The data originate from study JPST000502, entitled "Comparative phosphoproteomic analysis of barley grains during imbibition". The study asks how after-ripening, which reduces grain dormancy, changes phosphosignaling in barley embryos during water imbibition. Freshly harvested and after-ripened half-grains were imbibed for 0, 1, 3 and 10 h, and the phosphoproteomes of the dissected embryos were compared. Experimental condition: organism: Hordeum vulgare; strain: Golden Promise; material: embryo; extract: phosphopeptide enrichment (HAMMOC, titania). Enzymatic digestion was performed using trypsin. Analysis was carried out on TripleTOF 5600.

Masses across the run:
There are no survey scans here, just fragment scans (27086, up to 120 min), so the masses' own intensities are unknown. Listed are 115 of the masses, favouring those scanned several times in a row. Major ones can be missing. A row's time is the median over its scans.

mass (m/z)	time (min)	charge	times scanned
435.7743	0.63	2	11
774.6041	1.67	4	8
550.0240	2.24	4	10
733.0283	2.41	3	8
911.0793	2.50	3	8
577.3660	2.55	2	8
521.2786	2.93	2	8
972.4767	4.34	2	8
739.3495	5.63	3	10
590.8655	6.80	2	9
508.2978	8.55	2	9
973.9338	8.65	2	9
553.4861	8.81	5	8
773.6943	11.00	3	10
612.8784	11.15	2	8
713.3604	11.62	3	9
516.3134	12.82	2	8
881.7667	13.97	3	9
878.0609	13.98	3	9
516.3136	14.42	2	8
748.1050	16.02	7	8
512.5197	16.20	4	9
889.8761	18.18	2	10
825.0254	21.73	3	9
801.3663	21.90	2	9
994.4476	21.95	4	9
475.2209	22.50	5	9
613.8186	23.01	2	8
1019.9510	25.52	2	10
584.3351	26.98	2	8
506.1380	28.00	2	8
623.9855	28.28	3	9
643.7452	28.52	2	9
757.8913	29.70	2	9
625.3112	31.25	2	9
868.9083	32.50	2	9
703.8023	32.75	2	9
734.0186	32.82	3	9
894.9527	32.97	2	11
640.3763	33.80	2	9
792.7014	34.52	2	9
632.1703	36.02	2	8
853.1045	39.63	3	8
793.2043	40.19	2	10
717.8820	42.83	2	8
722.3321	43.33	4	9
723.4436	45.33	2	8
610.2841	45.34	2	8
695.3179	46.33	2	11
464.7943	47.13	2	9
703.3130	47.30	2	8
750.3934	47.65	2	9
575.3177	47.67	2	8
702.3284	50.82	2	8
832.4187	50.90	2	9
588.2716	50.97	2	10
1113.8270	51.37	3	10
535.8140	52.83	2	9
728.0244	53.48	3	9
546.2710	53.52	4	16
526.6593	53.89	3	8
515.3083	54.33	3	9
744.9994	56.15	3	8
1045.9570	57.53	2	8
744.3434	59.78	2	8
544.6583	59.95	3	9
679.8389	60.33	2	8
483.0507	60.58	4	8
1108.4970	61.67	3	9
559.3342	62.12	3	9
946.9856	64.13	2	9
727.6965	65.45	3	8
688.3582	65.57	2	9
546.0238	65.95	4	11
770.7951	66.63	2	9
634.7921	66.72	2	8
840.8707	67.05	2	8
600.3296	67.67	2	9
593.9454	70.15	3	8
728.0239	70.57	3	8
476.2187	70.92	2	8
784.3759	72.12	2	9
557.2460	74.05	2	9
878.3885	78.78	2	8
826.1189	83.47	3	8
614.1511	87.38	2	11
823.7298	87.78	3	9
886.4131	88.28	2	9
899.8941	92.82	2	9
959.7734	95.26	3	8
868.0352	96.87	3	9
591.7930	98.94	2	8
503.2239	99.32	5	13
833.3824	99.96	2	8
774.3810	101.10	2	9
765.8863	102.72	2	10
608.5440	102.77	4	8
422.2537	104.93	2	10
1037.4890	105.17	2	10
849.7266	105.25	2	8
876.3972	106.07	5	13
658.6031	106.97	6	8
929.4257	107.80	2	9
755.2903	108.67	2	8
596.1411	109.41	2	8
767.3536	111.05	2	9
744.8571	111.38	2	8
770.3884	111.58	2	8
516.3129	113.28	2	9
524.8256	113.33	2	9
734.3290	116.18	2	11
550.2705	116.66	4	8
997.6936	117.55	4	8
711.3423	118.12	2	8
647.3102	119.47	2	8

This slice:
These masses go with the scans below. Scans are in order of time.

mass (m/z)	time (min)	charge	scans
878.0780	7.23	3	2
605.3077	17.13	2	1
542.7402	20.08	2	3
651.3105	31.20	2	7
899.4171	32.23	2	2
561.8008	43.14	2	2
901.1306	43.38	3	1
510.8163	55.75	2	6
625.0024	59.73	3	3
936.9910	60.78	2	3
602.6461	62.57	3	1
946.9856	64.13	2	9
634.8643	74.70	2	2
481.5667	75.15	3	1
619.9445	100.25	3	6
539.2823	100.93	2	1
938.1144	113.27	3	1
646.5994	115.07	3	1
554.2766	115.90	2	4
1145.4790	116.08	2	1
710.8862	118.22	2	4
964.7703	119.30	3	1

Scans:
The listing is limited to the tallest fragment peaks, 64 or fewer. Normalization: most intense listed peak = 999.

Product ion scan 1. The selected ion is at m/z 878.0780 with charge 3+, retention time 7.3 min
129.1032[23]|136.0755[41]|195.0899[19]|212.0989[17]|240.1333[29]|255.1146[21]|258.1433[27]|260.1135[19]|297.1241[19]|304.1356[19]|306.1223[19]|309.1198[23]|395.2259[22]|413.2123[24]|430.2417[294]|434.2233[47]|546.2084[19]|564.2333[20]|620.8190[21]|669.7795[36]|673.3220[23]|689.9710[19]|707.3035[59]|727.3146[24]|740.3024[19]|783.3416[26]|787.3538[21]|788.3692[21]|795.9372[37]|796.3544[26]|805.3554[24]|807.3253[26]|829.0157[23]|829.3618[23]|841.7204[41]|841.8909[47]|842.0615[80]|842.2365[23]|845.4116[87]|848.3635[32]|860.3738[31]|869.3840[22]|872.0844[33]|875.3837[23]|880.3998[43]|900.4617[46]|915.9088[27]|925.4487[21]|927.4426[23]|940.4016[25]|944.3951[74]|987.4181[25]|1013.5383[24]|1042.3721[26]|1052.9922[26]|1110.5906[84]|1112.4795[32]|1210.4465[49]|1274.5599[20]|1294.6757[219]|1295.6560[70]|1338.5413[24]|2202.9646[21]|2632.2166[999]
Ions assigned: 430.2417 -> y4, 673.3220 -> y7 +GAD, 787.3538 -> y8 +N, 900.4617 -> y9 +L, 1013.5383 -> y10 +I, 1110.5906 -> y11 +P, 1294.6757 -> y13 +PS, 795.9372 -> y16 2+ +PAK, 875.3837 -> b7, 1042.3721 -> b8 +S[Phospho], 1210.4465 -> b10 +PA, 1338.5413 -> b11 +K, 669.7795 -> b11 2+, 2202.9646 -> b20, 413.2123 -> y4-NH3, 927.4426 -> y18-H2O 2+, 944.3951 -> b8-H3PO4, 1112.4795 -> b10-H3PO4, 1274.5599 -> b11-CH4SO, 1052.9922 -> b20-H3PO4 2+, 845.4116 -> precursor-H3PO4 3+, 872.0844 -> precursor-H2O 3+, 2632.2166 -> precursor, 395.2259 -> int PSPI
Proposed peptide: M[Oxidation]DNLDRNS[Phospho]PAKPSPILNGADPASR
Certainty: 90%

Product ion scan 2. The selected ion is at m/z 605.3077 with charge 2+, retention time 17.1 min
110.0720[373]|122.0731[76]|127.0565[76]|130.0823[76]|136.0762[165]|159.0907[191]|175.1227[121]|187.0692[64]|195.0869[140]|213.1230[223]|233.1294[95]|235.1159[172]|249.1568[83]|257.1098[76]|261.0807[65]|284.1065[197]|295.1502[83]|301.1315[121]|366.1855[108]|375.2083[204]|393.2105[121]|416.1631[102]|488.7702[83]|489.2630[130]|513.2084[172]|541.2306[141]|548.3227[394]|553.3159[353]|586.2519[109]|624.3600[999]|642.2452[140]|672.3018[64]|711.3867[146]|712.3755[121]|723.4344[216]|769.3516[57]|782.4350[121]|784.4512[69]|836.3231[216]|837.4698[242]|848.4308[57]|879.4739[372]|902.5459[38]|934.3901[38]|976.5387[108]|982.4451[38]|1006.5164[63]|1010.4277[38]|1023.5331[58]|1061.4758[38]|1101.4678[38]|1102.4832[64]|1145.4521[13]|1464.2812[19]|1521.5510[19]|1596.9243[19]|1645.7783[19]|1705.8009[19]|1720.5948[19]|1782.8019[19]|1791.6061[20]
Ions assigned: 553.3159 -> y5, 624.3600 -> y6 +A, 723.4344 -> y7 +V, 837.4698 -> y8 +N, 1023.5331 -> y9 +W, 187.0692 -> b2 +GE, 586.2519 -> b5 +WNV, 295.1502 -> y2-NH3, 366.1855 -> y3-NH3, 1006.5164 -> y9-NH3, 110.0720 -> imm(H), 159.0907 -> imm(W)
Proposed peptide: GEWNVAGIAHR
Certainty: 99%

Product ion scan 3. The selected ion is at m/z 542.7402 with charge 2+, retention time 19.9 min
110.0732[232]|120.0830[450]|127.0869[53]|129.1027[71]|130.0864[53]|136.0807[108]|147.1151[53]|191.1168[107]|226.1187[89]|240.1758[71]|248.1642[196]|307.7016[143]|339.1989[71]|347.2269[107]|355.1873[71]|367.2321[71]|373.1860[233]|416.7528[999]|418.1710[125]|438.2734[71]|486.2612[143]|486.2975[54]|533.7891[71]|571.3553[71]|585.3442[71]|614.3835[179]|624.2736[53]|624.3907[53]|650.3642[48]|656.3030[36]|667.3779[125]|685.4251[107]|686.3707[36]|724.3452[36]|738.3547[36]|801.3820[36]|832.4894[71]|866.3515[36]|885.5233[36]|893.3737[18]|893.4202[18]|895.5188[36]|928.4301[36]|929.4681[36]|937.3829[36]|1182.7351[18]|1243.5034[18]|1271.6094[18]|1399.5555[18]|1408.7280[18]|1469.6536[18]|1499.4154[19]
Ions assigned: none made
Proposed peptide: unassigned

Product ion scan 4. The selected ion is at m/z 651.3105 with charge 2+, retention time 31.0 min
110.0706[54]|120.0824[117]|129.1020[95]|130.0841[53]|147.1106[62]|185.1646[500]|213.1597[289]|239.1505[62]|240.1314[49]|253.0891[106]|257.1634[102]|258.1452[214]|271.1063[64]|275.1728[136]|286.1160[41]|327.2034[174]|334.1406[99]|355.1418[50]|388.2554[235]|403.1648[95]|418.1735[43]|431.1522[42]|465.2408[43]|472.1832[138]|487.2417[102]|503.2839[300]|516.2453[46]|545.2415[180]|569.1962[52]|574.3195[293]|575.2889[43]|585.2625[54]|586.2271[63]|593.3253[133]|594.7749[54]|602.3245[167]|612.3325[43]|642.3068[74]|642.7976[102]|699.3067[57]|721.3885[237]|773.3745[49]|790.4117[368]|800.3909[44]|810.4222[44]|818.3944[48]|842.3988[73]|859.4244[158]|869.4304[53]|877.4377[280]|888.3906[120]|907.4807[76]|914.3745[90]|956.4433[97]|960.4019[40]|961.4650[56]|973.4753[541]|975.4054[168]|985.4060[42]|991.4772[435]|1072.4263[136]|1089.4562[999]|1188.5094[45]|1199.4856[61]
Ions assigned: 147.1106 -> y1 +K, 275.1728 -> y2 +Q, 388.2554 -> y3 +L, 503.2839 -> y4 +D, 574.3195 -> y5 +A, 721.3885 -> y6 +F, 888.3906 -> y7 +S[Phospho], 975.4054 -> y8 +S, 1089.4562 -> y9 +N, 545.2415 -> y9 2+, 1188.5094 -> y10 +V, 594.7749 -> y10 2+, 213.1597 -> b2 +LV, 327.2034 -> b3 +N, 914.3745 -> b8, 129.1020 -> y1-H2O, 130.0841 -> y1-NH3, 257.1634 -> y2-H2O, 258.1452 -> y2-NH3, 790.4117 -> y7-H3PO4, 877.4377 -> y8-H3PO4, 991.4772 -> y9-H3PO4, 1072.4263 -> y9-NH3, 185.1646 -> a2, 602.3245 -> precursor-H3PO4 2+, 642.3068 -> precursor-H2O 2+, 642.7976 -> precursor-NH3 2+, 334.1406 -> int FAD, 120.0824 -> imm(F)
Proposed peptide: LVNSS[Phospho]FADLQK
Certainty: 90%

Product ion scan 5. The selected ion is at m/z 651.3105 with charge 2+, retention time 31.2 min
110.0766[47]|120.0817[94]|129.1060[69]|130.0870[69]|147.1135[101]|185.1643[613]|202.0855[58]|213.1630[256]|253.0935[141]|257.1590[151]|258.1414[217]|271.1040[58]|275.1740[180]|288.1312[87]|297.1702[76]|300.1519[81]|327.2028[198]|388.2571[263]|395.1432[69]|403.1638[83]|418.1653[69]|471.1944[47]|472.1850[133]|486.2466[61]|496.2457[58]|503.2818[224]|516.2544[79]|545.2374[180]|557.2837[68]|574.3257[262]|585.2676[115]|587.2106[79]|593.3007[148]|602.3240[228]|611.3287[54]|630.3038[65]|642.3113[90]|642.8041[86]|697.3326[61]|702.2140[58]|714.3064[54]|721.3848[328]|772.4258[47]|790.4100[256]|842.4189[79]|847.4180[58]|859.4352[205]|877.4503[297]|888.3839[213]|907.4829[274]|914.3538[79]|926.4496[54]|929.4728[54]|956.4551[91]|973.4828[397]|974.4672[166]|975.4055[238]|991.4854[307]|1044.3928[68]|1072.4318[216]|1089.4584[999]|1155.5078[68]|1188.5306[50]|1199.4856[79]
Same precursor as scan 4 and at about the same time. Recurring here: that scan's y4, y5, y6, y7, y8, y9, y9 2+ and y10.
Ions assigned: 147.1135 -> y1 +K, 275.1740 -> y2 +Q, 388.2571 -> y3 +L, 503.2818 -> y4 +D, 574.3257 -> y5 +A, 721.3848 -> y6 +F, 888.3839 -> y7 +S[Phospho], 975.4055 -> y8 +S, 1089.4584 -> y9 +N, 545.2374 -> y9 2+, 1188.5306 -> y10 +V, 213.1630 -> b2 +LV, 327.2028 -> b3 +N, 914.3538 -> b8, 1155.5078 -> b10 +LQ, 130.0870 -> y1-NH3, 257.1590 -> y2-H2O, 258.1414 -> y2-NH3, 486.2466 -> y4-NH3, 557.2837 -> y5-NH3, 790.4100 -> y7-H3PO4, 877.4503 -> y8-H3PO4, 991.4854 -> y9-H3PO4, 1072.4318 -> y9-NH3, 496.2457 -> y9-H3PO4 2+, 929.4728 -> b9-H3PO4, 185.1643 -> a2, 602.3240 -> precursor-H3PO4 2+, 642.3113 -> precursor-H2O 2+, 642.8041 -> precursor-NH3 2+, 120.0817 -> imm(F)
Proposed peptide: LVNSS[Phospho]FADLQK
Certainty: 90%

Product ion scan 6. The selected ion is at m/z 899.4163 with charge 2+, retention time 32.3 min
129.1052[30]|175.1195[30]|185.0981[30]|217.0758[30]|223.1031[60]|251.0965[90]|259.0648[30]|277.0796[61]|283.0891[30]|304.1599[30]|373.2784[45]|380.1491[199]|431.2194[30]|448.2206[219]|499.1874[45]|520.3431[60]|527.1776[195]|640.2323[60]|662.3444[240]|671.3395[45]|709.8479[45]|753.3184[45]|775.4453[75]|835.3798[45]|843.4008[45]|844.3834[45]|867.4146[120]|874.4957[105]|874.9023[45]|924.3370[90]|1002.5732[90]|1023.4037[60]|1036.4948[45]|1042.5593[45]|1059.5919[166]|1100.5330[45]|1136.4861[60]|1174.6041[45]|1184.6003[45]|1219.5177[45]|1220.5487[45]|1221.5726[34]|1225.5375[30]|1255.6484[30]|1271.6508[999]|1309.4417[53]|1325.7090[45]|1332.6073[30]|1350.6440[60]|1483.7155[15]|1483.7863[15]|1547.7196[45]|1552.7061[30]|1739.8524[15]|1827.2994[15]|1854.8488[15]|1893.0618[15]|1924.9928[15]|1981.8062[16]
Ions assigned: 175.1195 -> y1 +R, 304.1599 -> y2 +E, 448.2206 -> y4 +GS, 662.3444 -> y6 +TI, 874.4957 -> y8 +VI, 1059.5919 -> y10 +GQ, 1174.6041 -> y11 +D, 1271.6508 -> y12 +P, 709.8479 -> y13 2+ +M[Oxidation], 1547.7196 -> y14 +E, 380.1491 -> b3 +SYE, 527.1776 -> b4 +M[Oxidation], 924.3370 -> b8, 1023.4037 -> b9 +V, 1136.4861 -> b10 +I, 1042.5593 -> y10-NH3, 1219.5177 -> b11-H2O, 1332.6073 -> b12-H2O, 499.1874 -> a4, 867.4146 -> precursor-CH4SO 2+
Proposed peptide: SYEM[Oxidation]PDGQVITIGSER
Certainty: 99%

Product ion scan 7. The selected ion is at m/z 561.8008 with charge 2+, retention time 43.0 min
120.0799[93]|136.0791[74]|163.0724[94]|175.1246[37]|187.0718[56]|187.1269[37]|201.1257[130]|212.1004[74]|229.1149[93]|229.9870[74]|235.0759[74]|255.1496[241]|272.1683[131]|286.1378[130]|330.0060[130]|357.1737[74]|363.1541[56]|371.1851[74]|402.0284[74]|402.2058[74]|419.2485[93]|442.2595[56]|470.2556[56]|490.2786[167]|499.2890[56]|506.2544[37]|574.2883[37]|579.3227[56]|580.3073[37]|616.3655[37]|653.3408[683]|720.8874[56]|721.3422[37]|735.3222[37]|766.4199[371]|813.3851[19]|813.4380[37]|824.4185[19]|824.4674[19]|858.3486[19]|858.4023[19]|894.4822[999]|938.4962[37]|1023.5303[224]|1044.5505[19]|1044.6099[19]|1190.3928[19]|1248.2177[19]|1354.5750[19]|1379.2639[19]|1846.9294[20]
Ions assigned: 272.1683 -> y2 +PR, 419.2485 -> y3 +F, 490.2786 -> y4 +A, 653.3408 -> y5 +Y, 766.4199 -> y6 +I, 894.4822 -> y8 +GA, 1023.5303 -> y9 +E, 229.1149 -> b2 +VE, 286.1378 -> b3 +G, 357.1737 -> b4 +A, 470.2556 -> b5 +I, 255.1496 -> y2-NH3, 402.2058 -> y3-NH3, 201.1257 -> a2, 187.0718 -> int EG, 120.0799 -> imm(F)
Proposed peptide: VEGAIYAFPR
Certainty: 99%

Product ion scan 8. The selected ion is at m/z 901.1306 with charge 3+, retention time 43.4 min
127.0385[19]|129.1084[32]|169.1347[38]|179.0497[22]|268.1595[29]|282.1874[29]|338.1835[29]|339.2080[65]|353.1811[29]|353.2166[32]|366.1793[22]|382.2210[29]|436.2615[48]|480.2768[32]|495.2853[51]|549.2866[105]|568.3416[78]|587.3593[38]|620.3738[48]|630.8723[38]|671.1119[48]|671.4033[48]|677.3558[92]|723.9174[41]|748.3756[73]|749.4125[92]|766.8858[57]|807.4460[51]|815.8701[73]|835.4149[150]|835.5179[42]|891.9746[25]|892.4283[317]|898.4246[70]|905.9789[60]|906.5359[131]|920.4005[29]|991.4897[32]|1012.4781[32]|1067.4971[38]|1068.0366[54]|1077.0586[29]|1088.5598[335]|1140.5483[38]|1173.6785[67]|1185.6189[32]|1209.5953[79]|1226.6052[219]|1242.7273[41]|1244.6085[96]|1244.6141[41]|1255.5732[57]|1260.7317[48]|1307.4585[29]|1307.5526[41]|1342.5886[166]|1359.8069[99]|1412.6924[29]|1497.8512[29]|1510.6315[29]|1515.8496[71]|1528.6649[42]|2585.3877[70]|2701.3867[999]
Ions assigned: 549.2866 -> y5, 677.3558 -> y6 +Q, 748.3756 -> y7 +A, 835.4149 -> y8 +S, 892.4283 -> y9 +G, 991.4897 -> y10 +V, 1088.5598 -> y11 +P, 1255.5732 -> y12 +S[Phospho], 1342.5886 -> y13 +S, 1528.6649 -> y15 +SV, 898.4246 -> y18 2+ +PVA, 568.3416 -> b6, 835.5179 -> b9 +PVA, 906.5359 -> b10 +A, 1173.6785 -> b13 +PVA, 587.3593 -> b13 2+, 1260.7317 -> b14 +S, 630.8723 -> b14 2+, 1359.8069 -> b15 +V, 723.9174 -> b16 2+ +S, 1077.0586 -> b23 2+, 366.1793 -> y7-NH3 2+, 1244.6141 -> y13-H3PO4, 480.2768 -> b5-NH3, 1242.7273 -> b14-H2O, 671.4033 -> b15-H2O 2+, 1515.8496 -> b17-H3PO4, 1068.0366 -> b23-H2O 2+, 2701.3867 -> precursor, 353.2166 -> int PIAA
Proposed peptide: SKPIAAPVAAPVASVSS[Phospho]PVGSAQSDSLK
Certainty: 98%

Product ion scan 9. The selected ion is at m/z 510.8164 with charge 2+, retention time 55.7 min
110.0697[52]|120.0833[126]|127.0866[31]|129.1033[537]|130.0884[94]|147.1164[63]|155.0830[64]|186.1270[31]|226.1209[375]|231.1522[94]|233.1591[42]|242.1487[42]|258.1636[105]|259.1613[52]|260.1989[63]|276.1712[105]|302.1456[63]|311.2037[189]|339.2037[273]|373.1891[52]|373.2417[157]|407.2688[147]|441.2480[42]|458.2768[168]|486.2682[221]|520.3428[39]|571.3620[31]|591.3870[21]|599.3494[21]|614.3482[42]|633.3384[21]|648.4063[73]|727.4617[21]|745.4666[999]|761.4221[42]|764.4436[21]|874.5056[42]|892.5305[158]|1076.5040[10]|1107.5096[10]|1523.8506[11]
Ions assigned: 260.1989 -> y2 +LK, 407.2688 -> y3 +F, 520.3428 -> y4 +I, 591.3870 -> y5 +A, 648.4063 -> y6 +G, 745.4666 -> y7 +P, 892.5305 -> y8 +F, 276.1712 -> b2 +KF, 761.4221 -> b7, 874.5056 -> b8 +L, 129.1033 -> y1-H2O, 130.0884 -> y1-NH3, 258.1636 -> b2-H2O, 127.0866 -> int PG-CO, 155.0830 -> int PG, 226.1209 -> int PGA, 242.1487 -> int GAI, 339.2037 -> int PGAI, 373.1891 -> int FPGA, 486.2682 -> int PGAIF, 120.0833 -> imm(F)
Proposed peptide: KFPGAIFLK
Certainty: 99%

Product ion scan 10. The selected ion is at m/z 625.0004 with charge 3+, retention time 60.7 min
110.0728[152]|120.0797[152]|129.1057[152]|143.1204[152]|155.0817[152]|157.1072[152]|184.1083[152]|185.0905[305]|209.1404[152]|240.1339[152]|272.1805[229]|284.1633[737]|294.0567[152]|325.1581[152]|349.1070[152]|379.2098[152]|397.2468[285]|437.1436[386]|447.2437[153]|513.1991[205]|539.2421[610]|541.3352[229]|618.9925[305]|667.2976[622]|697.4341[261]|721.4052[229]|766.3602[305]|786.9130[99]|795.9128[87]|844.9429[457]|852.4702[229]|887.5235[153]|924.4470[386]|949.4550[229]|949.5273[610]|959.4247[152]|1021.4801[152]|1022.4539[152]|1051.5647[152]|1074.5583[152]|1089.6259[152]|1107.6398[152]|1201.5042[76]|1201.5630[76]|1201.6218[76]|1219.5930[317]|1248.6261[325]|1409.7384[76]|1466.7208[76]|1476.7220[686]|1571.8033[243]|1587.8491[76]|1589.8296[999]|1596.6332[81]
Ions assigned: 379.2098 -> y3 +FGR, 539.2421 -> y4 +C[Carbamidomethyl], 667.2976 -> y5 +Q, 766.3602 -> y6 +V, 924.4470 -> y8 +GT, 1021.4801 -> y9 +P, 1219.5930 -> y11 +PT, 1476.7220 -> y13 +TR, 1589.8296 -> y14 +L, 844.9429 -> y15 2+ +V, 185.0905 -> b2 +[Acetyl]-AA, 284.1633 -> b3 +V, 397.2468 -> b4 +L, 157.1072 -> y1-H2O, 1201.5630 -> y11-H2O, 1571.8033 -> y14-H2O, 786.9130 -> y14-NH3 2+, 1089.6259 -> b11-H2O, 618.9925 -> precursor-H2O 3+, 155.0817 -> int PG, 120.0797 -> imm(F)
Proposed peptide: [Acetyl]-AAVLTRPTPGTVQC[Carbamidomethyl]FGR
Certainty: 90%

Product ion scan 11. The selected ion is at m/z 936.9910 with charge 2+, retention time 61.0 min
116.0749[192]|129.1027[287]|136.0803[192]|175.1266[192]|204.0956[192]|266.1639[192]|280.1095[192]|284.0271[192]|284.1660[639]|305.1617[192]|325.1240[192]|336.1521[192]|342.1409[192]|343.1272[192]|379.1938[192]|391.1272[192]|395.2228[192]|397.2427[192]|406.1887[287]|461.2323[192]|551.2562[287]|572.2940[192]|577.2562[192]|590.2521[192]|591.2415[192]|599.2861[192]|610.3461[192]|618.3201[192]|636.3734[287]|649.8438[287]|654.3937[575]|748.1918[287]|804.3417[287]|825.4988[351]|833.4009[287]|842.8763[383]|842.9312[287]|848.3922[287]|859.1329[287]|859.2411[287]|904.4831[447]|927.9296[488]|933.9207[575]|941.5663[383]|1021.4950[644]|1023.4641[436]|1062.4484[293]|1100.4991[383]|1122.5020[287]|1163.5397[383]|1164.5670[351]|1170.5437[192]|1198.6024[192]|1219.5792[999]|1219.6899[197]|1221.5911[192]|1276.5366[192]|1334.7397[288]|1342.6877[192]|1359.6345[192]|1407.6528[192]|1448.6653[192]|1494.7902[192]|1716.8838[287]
Same neutral mass as scan 10, at another charge and at about the same time. Shared peaks include that scan's b3, b4, y9 and y11.
Ions assigned: 1021.4950 -> y9, 1219.5792 -> y11 +PT, 284.1660 -> b3 +[Acetyl]-AAV, 397.2427 -> b4 +L, 654.3937 -> b6 +TR, 1334.7397 -> b13, 1494.7902 -> b14 +C[Carbamidomethyl], 636.3734 -> b6-H2O
Proposed peptide: [Acetyl]-AAVLTRPTPGTVQC[Carbamidomethyl]FGR
Certainty: 90%

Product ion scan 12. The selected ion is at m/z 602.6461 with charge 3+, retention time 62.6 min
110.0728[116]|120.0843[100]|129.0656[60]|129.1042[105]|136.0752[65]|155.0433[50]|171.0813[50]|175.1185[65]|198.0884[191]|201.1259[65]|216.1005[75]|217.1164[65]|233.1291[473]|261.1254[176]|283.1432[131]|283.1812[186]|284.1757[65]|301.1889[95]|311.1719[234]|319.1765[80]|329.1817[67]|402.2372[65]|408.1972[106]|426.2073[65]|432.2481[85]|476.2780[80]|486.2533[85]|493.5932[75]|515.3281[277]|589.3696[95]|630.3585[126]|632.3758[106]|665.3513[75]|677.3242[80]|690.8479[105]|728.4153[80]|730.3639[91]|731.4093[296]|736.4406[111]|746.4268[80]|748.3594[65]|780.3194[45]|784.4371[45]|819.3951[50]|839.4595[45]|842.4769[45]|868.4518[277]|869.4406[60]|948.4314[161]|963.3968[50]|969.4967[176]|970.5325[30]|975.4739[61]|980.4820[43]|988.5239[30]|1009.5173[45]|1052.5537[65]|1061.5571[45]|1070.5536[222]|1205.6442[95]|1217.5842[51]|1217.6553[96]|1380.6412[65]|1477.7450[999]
Ions assigned: 175.1185 -> y1 +R, 515.3281 -> y4 +LVQ, 630.3585 -> y5 +D, 731.4093 -> y6 +T, 868.4518 -> y7 +H, 969.4967 -> y8 +T, 1070.5536 -> y9 +T, 690.8479 -> y11 2+ +YF, 1477.7450 -> y12 +P, 129.0656 -> b2 +GA, 216.1005 -> b3 +S, 329.1817 -> b4 +L, 1052.5537 -> y9-H2O, 730.3639 -> y12-H2O 2+, 198.0884 -> b3-H2O, 311.1719 -> b4-H2O, 819.3951 -> b8-H2O, 301.1889 -> a4, 233.1291 -> int PY-CO, 261.1254 -> int PY, 110.0728 -> imm(H), 136.0752 -> imm(Y)
Proposed peptide: GASLPYFTTHTDLVQR
Certainty: 99%

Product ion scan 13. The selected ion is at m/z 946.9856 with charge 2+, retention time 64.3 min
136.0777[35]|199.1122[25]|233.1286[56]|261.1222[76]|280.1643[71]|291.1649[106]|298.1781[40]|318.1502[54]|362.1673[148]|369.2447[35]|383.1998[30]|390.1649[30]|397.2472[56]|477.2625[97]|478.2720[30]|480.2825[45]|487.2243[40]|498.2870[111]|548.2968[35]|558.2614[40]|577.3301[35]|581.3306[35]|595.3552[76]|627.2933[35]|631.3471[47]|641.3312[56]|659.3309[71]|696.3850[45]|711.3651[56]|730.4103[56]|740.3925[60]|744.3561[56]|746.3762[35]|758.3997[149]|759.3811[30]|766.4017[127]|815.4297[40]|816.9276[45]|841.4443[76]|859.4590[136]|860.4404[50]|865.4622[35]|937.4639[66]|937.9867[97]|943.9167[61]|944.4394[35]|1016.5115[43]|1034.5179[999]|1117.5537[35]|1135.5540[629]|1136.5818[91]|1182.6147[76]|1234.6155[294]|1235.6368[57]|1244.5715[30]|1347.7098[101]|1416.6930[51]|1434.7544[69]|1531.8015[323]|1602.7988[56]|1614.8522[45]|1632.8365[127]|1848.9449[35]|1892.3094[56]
Ions assigned: 291.1649 -> y3 +GSK, 477.2625 -> y5 +SV, 548.2968 -> y6 +A, 711.3651 -> y7 +Y, 937.4639 -> y9 +PE, 1034.5179 -> y10 +P, 1135.5540 -> y11 +T, 1234.6155 -> y12 +V, 1347.7098 -> y13 +L, 1434.7544 -> y14 +S, 1531.8015 -> y15 +P, 766.4017 -> y15 2+, 1632.8365 -> y16 +T, 816.9276 -> y16 2+, 865.4622 -> y17 2+ +P, 261.1222 -> b2 +YP, 362.1673 -> b3 +T, 659.3309 -> b6 +PSL, 758.3997 -> b7 +V, 859.4590 -> b8 +T, 1182.6147 -> b11 +PPE, 1416.6930 -> b13 +YA, 1602.7988 -> b15 +SV, 1016.5115 -> y10-H2O, 1117.5537 -> y11-H2O, 1614.8522 -> y16-H2O, 641.3312 -> b6-H2O, 740.3925 -> b7-H2O, 841.4443 -> b8-H2O, 233.1286 -> a2, 631.3471 -> a6, 730.4103 -> a7, 937.9867 -> precursor-H2O 2+, 390.1649 -> int PEY, 498.2870 -> int PSLVT, 136.0777 -> imm(Y)
Proposed peptide: YPTPSLVTPPEYASVGSK
Certainty: 99%

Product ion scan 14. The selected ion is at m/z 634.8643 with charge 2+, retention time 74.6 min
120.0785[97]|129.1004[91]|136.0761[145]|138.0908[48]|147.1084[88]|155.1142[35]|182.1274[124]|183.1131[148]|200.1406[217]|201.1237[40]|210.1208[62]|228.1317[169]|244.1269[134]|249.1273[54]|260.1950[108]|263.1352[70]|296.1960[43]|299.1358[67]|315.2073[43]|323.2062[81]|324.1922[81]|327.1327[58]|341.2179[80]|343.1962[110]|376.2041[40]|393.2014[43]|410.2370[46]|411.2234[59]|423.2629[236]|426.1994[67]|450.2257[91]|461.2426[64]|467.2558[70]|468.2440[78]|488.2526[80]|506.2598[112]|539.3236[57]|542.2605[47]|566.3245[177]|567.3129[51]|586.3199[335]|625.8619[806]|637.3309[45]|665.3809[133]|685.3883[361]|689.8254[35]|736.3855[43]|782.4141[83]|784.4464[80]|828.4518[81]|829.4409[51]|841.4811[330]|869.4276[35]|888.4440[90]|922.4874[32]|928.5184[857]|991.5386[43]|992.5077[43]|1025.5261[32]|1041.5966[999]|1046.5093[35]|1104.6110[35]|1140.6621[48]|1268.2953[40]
Ions assigned: 260.1950 -> y2 +LK, 423.2629 -> y3 +Y, 586.3199 -> y4 +Y, 685.3883 -> y5 +V, 343.1962 -> y5 2+, 784.4464 -> y6 +V, 841.4811 -> y7 +G, 928.5184 -> y8 +S, 1041.5966 -> y9 +I, 1140.6621 -> y10 +V, 228.1317 -> b2 +QV, 341.2179 -> b3 +I, 129.1004 -> y1-H2O, 210.1208 -> b2-H2O, 323.2062 -> b3-H2O, 324.1922 -> b3-NH3, 410.2370 -> b4-H2O, 411.2234 -> b4-NH3, 467.2558 -> b5-H2O, 468.2440 -> b5-NH3, 566.3245 -> b6-H2O, 567.3129 -> b6-NH3, 828.4518 -> b8-H2O, 829.4409 -> b8-NH3, 991.5386 -> b9-H2O, 992.5077 -> b9-NH3, 1104.6110 -> b10-H2O, 200.1406 -> a2, 625.8619 -> precursor-H2O 2+, 183.1131 -> int IS-H2O, 201.1237 -> int IS, 244.1269 -> int SGV, 299.1358 -> int YY-CO, 327.1327 -> int YY, 426.1994 -> int VYY, 136.0761 -> imm(Y)
Proposed peptide: QVISGVVYYLK
Certainty: 99%

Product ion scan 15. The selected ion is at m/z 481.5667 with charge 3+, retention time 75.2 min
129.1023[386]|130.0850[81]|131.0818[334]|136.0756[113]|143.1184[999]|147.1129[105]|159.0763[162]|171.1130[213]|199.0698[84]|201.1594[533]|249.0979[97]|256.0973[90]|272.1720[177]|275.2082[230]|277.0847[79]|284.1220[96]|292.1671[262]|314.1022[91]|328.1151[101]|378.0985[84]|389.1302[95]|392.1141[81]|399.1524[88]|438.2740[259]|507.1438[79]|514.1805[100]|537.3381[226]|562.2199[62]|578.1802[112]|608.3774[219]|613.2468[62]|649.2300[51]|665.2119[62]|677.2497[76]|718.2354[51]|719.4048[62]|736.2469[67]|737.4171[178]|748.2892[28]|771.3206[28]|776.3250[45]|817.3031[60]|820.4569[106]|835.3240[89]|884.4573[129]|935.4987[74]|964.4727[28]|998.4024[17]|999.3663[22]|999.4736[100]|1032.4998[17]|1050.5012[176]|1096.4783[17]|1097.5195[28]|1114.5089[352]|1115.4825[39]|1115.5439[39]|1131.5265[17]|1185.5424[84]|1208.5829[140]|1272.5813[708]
Ions assigned: 147.1129 -> y1 +K, 275.2082 -> y2 +K, 438.2740 -> y3 +Y, 537.3381 -> y4 +V, 608.3774 -> y5 +A, 737.4171 -> y6 +E, 884.4573 -> y7 +M[Oxidation], 999.4736 -> y8 +D, 1114.5089 -> y9 +D, 1185.5424 -> y10 +A, 1272.5813 -> y11 +S, 171.1130 -> b2 +GI, 835.3240 -> b8, 129.1023 -> y1-H2O, 130.0850 -> y1-NH3, 719.4048 -> y6-H2O, 820.4569 -> y7-CH4SO, 1208.5829 -> y11-CH4SO, 771.3206 -> b8-CH4SO, 817.3031 -> b8-H2O, 143.1184 -> a2, 131.0818 -> int SA-CO, 159.0763 -> int SA, 277.0847 -> int M[Oxidation]E, 292.1671 -> int YK, 378.0985 -> int DDM[Oxidation], 389.1302 -> int SADD, 392.1141 -> int DM[Oxidation]E, 136.0756 -> imm(Y)
Proposed peptide: GISADDM[Oxidation]EAVYKK
Certainty: 99%

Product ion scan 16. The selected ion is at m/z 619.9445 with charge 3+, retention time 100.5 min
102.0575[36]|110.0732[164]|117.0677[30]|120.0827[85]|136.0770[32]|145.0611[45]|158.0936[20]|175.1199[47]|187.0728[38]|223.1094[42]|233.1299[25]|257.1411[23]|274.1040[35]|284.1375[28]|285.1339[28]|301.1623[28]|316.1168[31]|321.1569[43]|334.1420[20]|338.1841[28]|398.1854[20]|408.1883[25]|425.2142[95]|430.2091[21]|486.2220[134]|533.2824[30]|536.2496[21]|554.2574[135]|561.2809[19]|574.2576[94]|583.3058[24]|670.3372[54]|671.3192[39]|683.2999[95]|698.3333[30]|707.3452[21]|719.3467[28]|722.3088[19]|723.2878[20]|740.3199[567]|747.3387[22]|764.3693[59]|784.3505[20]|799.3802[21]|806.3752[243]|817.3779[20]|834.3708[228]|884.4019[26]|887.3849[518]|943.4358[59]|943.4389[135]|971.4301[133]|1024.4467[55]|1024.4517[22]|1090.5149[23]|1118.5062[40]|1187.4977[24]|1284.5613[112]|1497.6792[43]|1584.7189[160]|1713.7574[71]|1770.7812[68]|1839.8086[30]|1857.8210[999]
Ions assigned: 175.1199 -> y1 +R, 338.1841 -> y2 +Y, 425.2142 -> y3 +S, 554.2574 -> y4 +E, 683.2999 -> y5 +E, 740.3199 -> y6 +G, 887.3849 -> y7 +F, 1024.4467 -> y8 +H, 1187.4977 -> y9 +Y, 1284.5613 -> y10 +P, 1497.6792 -> y12 +GR, 1584.7189 -> y13 +S, 1713.7574 -> y14 +E, 1770.7812 -> y15 +G, 145.0611 -> b2 +SG, 274.1040 -> b3 +E, 574.2576 -> b6 +SGR, 671.3192 -> b7 +P, 834.3708 -> b8 +Y, 971.4301 -> b9 +H, 486.2220 -> b9 2+, 1118.5062 -> b10 +F, 158.0936 -> y1-NH3, 321.1569 -> y2-NH3, 408.1883 -> y3-NH3, 536.2496 -> y4-H2O, 722.3088 -> y6-H2O, 723.2878 -> y6-NH3, 784.3505 -> y13-NH3 2+, 117.0677 -> a2, 806.3752 -> a8, 943.4389 -> a9, 1857.8210 -> precursor, 187.0728 -> int GE, 257.1411 -> int HF-CO, 285.1339 -> int HF, 301.1623 -> int SGR, 334.1420 -> int FGE, 398.1854 -> int PYH, 110.0732 -> imm(H), 120.0827 -> imm(F), 136.0770 -> imm(Y)
Proposed peptide: SGESGRPYHFGEESYR
Certainty: 99%

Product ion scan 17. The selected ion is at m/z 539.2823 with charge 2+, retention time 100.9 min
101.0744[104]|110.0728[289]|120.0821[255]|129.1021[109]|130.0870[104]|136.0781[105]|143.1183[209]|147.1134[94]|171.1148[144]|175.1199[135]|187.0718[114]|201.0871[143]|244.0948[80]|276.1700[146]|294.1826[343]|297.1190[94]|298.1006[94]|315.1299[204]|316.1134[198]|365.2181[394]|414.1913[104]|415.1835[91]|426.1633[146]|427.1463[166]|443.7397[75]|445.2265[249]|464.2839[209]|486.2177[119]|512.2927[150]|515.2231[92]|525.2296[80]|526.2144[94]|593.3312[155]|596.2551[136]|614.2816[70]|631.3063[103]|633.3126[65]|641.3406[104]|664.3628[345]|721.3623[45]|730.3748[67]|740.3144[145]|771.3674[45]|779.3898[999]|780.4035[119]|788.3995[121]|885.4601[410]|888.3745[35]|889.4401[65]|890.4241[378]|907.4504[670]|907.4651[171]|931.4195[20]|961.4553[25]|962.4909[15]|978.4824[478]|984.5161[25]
Ions assigned: 147.1134 -> y1 +K, 294.1826 -> y2 +F, 365.2181 -> y3 +A, 464.2839 -> y4 +V, 593.3312 -> y5 +E, 664.3628 -> y6 +A, 779.3898 -> y7 +D, 907.4504 -> y8 +Q, 978.4824 -> y9 +A, 171.1148 -> b2 +VA, 414.1913 -> b4 +QD, 614.2816 -> b6 +AE, 129.1021 -> y1-H2O, 130.0870 -> y1-NH3, 276.1700 -> y2-H2O, 889.4401 -> y8-H2O, 890.4241 -> y8-NH3, 445.2265 -> y8-H2O 2+, 961.4553 -> y9-NH3, 143.1183 -> a2, 187.0718 -> int DA, 201.0871 -> int AE, 244.0948 -> int QD, 298.1006 -> int DAE-H2O, 315.1299 -> int AQD, 316.1134 -> int DAE, 415.1835 -> int DAEV, 120.0821 -> imm(F)
Proposed peptide: VAQDAEVAFK
Certainty: 99%

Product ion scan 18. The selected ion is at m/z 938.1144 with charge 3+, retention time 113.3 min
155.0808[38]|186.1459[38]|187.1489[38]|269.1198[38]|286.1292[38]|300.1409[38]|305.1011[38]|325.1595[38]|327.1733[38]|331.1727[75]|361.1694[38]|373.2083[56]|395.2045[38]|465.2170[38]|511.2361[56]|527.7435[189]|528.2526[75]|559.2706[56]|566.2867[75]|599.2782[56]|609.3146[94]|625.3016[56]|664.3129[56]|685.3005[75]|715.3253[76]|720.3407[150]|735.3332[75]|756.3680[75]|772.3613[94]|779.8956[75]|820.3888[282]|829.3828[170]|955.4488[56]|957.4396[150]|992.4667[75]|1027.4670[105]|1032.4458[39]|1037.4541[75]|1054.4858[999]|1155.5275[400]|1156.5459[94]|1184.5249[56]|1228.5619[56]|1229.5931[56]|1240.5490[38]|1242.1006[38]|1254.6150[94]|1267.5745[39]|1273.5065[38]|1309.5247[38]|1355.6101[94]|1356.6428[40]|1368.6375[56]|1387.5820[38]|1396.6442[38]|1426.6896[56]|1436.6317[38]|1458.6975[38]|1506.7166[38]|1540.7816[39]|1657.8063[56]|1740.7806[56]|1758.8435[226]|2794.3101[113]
Ions assigned: 715.3253 -> y7, 772.3613 -> y8 +G, 829.3828 -> y9 +G, 957.4396 -> y11 +GA, 1054.4858 -> y12 +P, 527.7435 -> y12 2+, 1155.5275 -> y13 +T, 1254.6150 -> y14 +V, 1426.6896 -> y16 +AT, 955.4488 -> b11, 1657.8063 -> b19, 1758.8435 -> b20 +T, 1037.4541 -> y12-NH3, 155.0808 -> b2-H2O, 566.2867 -> b7-H2O, 1267.5745 -> b15-H2O, 1368.6375 -> b16-H2O, 373.2083 -> int TATV
Proposed peptide: ATGTPGVGAQDGATTTATVTPGAGGPGNGQDK
Certainty: 90%

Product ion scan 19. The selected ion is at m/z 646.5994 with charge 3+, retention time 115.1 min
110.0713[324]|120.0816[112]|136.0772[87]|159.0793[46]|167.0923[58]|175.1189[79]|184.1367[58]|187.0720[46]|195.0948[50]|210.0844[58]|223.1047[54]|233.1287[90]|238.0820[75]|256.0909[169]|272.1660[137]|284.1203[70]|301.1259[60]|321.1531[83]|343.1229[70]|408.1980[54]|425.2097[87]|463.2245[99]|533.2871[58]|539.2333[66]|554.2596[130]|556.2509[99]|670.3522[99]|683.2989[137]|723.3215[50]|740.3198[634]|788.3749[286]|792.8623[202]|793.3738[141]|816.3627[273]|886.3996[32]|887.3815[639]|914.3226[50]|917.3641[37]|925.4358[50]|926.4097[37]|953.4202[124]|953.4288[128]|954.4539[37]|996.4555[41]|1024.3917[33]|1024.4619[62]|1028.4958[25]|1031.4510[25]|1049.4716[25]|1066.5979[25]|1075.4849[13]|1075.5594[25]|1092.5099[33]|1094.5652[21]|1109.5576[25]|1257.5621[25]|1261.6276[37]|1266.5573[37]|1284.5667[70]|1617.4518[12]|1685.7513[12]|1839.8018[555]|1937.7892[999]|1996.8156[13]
Against scan 16, this peptide measures about 79.96 Da heavier. The peaks in common include that scan's y1, y3, y4, y5, y6, y7, y8 and y10. Moved by the same mass: that scan's b8 to 914.3226.
Ions assigned: 175.1189 -> y1 +R, 425.2097 -> y3 +SY, 554.2596 -> y4 +E, 683.2989 -> y5 +E, 740.3198 -> y6 +G, 887.3815 -> y7 +F, 1024.4619 -> y8 +H, 1284.5667 -> y10 +PY, 792.8623 -> y13 2+ +SGR, 914.3226 -> b8, 321.1531 -> y2-NH3, 1266.5573 -> y10-H2O, 256.0909 -> b3-H3PO4, 343.1229 -> b4-H3PO4, 556.2509 -> b6-H3PO4, 816.3627 -> b8-H3PO4, 953.4202 -> b9-H3PO4, 1937.7892 -> precursor, 187.0720 -> int GE, 110.0713 -> imm(H), 120.0816 -> imm(F), 136.0772 -> imm(Y)
Proposed peptide: S[Phospho]GESGRPYHFGEESYR
Certainty: 99%

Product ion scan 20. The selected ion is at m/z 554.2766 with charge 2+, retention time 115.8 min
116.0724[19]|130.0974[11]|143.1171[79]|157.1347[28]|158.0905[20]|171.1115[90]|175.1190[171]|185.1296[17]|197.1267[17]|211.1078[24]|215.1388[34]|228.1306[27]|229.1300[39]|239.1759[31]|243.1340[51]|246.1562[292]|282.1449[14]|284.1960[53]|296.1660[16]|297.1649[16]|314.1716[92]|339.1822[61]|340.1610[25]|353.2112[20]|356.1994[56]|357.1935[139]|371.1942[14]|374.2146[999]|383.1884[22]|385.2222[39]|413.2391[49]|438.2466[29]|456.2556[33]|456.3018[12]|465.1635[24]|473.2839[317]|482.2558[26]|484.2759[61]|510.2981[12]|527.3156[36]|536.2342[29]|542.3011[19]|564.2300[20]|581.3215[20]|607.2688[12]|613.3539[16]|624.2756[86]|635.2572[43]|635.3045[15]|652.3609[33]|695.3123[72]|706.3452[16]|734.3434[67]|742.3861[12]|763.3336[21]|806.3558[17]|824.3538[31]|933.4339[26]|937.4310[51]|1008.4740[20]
Ions assigned: 175.1190 -> y1 +R, 246.1562 -> y2 +A, 374.2146 -> y3 +Q, 473.2839 -> y4 +V, 624.2756 -> y5 +C[Trioxidation], 695.3123 -> y6 +A, 824.3538 -> y7 +E, 937.4310 -> y8 +L, 1008.4740 -> y9 +A, 171.1115 -> b2 +VA, 284.1960 -> b3 +L, 413.2391 -> b4 +E, 484.2759 -> b5 +A, 734.3434 -> b7 +C[Trioxidation]V, 933.4339 -> b9 +QA, 158.0905 -> y1-NH3, 229.1300 -> y2-NH3, 456.2556 -> y4-NH3, 143.1171 -> a2, 706.3452 -> a7, 157.1347 -> int AL-CO, 185.1296 -> int AL, 215.1388 -> int LE-CO, 243.1340 -> int LE, 314.1716 -> int ALE, 465.1635 -> int LEAC[Trioxidation]
Proposed peptide: VALEAC[Trioxidation]VQAR
Certainty: 90%

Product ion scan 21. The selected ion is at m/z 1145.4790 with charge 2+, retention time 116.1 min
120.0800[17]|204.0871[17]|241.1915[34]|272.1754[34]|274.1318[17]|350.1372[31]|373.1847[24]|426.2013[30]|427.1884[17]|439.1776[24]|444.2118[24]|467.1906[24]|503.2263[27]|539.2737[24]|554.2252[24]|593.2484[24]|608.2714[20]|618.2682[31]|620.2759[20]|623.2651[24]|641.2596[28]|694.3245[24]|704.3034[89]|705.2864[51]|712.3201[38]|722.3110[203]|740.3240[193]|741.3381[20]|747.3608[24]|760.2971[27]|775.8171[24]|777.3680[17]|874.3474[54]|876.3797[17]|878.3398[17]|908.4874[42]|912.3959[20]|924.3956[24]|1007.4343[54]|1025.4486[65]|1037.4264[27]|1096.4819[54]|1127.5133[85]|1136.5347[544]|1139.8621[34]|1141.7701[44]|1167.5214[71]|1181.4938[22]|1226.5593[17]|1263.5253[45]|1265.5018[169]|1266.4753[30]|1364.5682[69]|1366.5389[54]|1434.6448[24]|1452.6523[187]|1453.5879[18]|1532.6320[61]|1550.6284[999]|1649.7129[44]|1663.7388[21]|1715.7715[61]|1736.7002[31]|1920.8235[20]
Ions assigned: 272.1754 -> y2 +PR, 439.1776 -> y3 +S[Phospho], 760.2971 -> y6 +SSF, 874.3474 -> y7 +N, 1037.4264 -> y8 +Y, 1265.5018 -> y10 +PM, 1366.5389 -> y11 +T, 1453.5879 -> y12 +S, 1550.6284 -> y13 +P, 775.8171 -> y13 2+, 1649.7129 -> y14 +V, 912.3959 -> y16 2+ +SS, 467.1906 -> b4, 554.2252 -> b5 +S, 641.2596 -> b6 +S, 740.3240 -> b7 +V, 924.3956 -> b9 +PS, 1025.4486 -> b10 +T, 1167.5214 -> y10-H3PO4, 1452.6523 -> y13-H3PO4, 1532.6320 -> y13-H2O, 722.3110 -> b7-H2O, 1007.4343 -> b10-H2O, 1920.8235 -> b18-H3PO4, 1096.4819 -> precursor-H3PO4 2+, 350.1372 -> int FDS, 120.0800 -> imm(F)
Proposed peptide: GFFDSSVPSTPMYNSSFS[Phospho]PR
Certainty: 90%

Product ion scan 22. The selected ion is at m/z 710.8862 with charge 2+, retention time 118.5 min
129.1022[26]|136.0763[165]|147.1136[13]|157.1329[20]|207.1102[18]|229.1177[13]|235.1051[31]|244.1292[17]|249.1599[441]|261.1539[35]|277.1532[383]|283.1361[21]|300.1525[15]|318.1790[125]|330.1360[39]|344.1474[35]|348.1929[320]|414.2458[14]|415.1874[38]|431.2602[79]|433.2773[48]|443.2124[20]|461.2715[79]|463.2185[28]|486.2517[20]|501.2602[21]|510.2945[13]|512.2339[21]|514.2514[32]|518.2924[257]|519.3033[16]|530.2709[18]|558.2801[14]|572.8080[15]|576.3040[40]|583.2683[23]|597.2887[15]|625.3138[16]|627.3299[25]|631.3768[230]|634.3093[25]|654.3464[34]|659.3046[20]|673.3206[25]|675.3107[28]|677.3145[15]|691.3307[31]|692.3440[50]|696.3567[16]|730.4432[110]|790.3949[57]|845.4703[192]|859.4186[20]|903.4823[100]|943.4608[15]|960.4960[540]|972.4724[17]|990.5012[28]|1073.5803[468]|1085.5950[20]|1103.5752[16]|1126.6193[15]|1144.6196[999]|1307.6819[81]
Ions assigned: 147.1136 -> y1 +K, 261.1539 -> y2 +N, 318.1790 -> y3 +G, 431.2602 -> y4 +L, 518.2924 -> y5 +S, 631.3768 -> y6 +L, 730.4432 -> y7 +V, 845.4703 -> y8 +D, 960.4960 -> y9 +D, 1073.5803 -> y10 +L, 1144.6196 -> y11 +A, 572.8080 -> y11 2+, 1307.6819 -> y12 +Y, 654.3464 -> y12 2+, 277.1532 -> b2 +LY, 348.1929 -> b3 +A, 461.2715 -> b4 +L, 576.3040 -> b5 +D, 691.3307 -> b6 +D, 790.3949 -> b7 +V, 903.4823 -> b8 +L, 990.5012 -> b9 +S, 129.1022 -> y1-H2O, 244.1292 -> y2-NH3, 501.2602 -> y5-NH3, 943.4608 -> y9-NH3, 1126.6193 -> y11-H2O, 673.3206 -> b6-H2O, 1085.5950 -> b10-H2O, 249.1599 -> a2, 433.2773 -> a4, 207.1102 -> int YA-CO, 229.1177 -> int LD, 235.1051 -> int YA, 300.1525 -> int ALD, 344.1474 -> int LDD, 443.2124 -> int LDDV, 463.2185 -> int YALD, 136.0763 -> imm(Y)
Proposed peptide: LYALDDVLSLGNK
Certainty: 99%

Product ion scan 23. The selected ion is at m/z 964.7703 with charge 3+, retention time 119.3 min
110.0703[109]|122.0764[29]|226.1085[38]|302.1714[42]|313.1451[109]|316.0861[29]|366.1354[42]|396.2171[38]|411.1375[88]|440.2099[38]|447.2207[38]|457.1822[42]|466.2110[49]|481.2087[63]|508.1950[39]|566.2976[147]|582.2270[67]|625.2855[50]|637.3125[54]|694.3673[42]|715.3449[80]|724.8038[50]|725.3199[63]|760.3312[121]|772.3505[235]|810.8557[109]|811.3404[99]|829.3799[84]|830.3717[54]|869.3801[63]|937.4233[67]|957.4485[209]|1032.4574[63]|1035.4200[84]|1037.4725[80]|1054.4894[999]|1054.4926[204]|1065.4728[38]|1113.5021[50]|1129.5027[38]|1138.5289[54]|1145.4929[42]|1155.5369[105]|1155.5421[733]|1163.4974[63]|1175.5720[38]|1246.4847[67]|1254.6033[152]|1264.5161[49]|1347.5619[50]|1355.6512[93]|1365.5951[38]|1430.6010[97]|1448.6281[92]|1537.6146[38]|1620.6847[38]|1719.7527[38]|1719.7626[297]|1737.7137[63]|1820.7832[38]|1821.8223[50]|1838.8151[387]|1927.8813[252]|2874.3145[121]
Compared with scan 18, this peptide measures about 79.97 Da heavier. Recurring here: scan 18's y8, y9, y11, y12, y13 and y14. Shifted by that mass: scan 18's b11 to 1035.4200, b20 to 1838.8151.
Ions assigned: 447.2207 -> y4, 715.3449 -> y7 +PGN, 772.3505 -> y8 +G, 829.3799 -> y9 +G, 957.4485 -> y11 +GA, 1054.4926 -> y12 +P, 1155.5369 -> y13 +T, 1254.6033 -> y14 +V, 1355.6512 -> y15 +T, 1035.4200 -> b11, 1264.5161 -> b14 +GAT, 1365.5951 -> b15 +T, 1838.8151 -> b20, 1037.4725 -> y12-NH3, 1138.5289 -> y13-NH3, 1155.5421 -> y26-H2O 2+, 313.1451 -> b4-H3PO4, 566.2976 -> b7-H3PO4, 937.4233 -> b11-H3PO4, 1347.5619 -> b15-H2O, 1448.6281 -> b16-H2O, 1620.6847 -> b18-H2O, 1719.7626 -> b19-H2O, 1820.7832 -> b20-H2O, 1821.8223 -> b20-NH3, 302.1714 -> int TVT
Proposed peptide: ATGT[Phospho]PGVGAQDGATTTATVTPGAGGPGNGQDK
Certainty: 80%
Also possible: AT[Phospho]GTPGVGAQDGATTTATVTPGAGGPGNGQDK (10%)
The doubt is over which residue is modified.

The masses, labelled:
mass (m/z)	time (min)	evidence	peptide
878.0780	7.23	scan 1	M[Oxidation]DNLDRNS[Phospho]PAKPSPILNGADPASR
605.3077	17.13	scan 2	GEWNVAGIAHR
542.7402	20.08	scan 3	no label
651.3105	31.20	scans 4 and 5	LVNSS[Phospho]FADLQK
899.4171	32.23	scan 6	SYEM[Oxidation]PDGQVITIGSER
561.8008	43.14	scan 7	VEGAIYAFPR
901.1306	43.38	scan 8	SKPIAAPVAAPVASVSS[Phospho]PVGSAQSDSLK
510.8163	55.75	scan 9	KFPGAIFLK
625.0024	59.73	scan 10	[Acetyl]-AAVLTRPTPGTVQC[Carbamidomethyl]FGR
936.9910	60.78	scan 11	[Acetyl]-AAVLTRPTPGTVQC[Carbamidomethyl]FGR
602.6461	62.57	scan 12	GASLPYFTTHTDLVQR
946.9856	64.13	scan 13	YPTPSLVTPPEYASVGSK
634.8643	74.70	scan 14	QVISGVVYYLK
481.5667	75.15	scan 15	GISADDM[Oxidation]EAVYKK
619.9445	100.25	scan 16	SGESGRPYHFGEESYR
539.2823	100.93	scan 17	VAQDAEVAFK
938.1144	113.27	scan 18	ATGTPGVGAQDGATTTATVTPGAGGPGNGQDK
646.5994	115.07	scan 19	S[Phospho]GESGRPYHFGEESYR
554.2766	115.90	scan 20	VALEAC[Trioxidation]VQAR
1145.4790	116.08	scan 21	GFFDSSVPSTPMYNSSFS[Phospho]PR
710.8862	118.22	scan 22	LYALDDVLSLGNK
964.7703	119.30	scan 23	ATGT[Phospho]PGVGAQDGATTTATVTPGAGGPGNGQDK (site uncertain)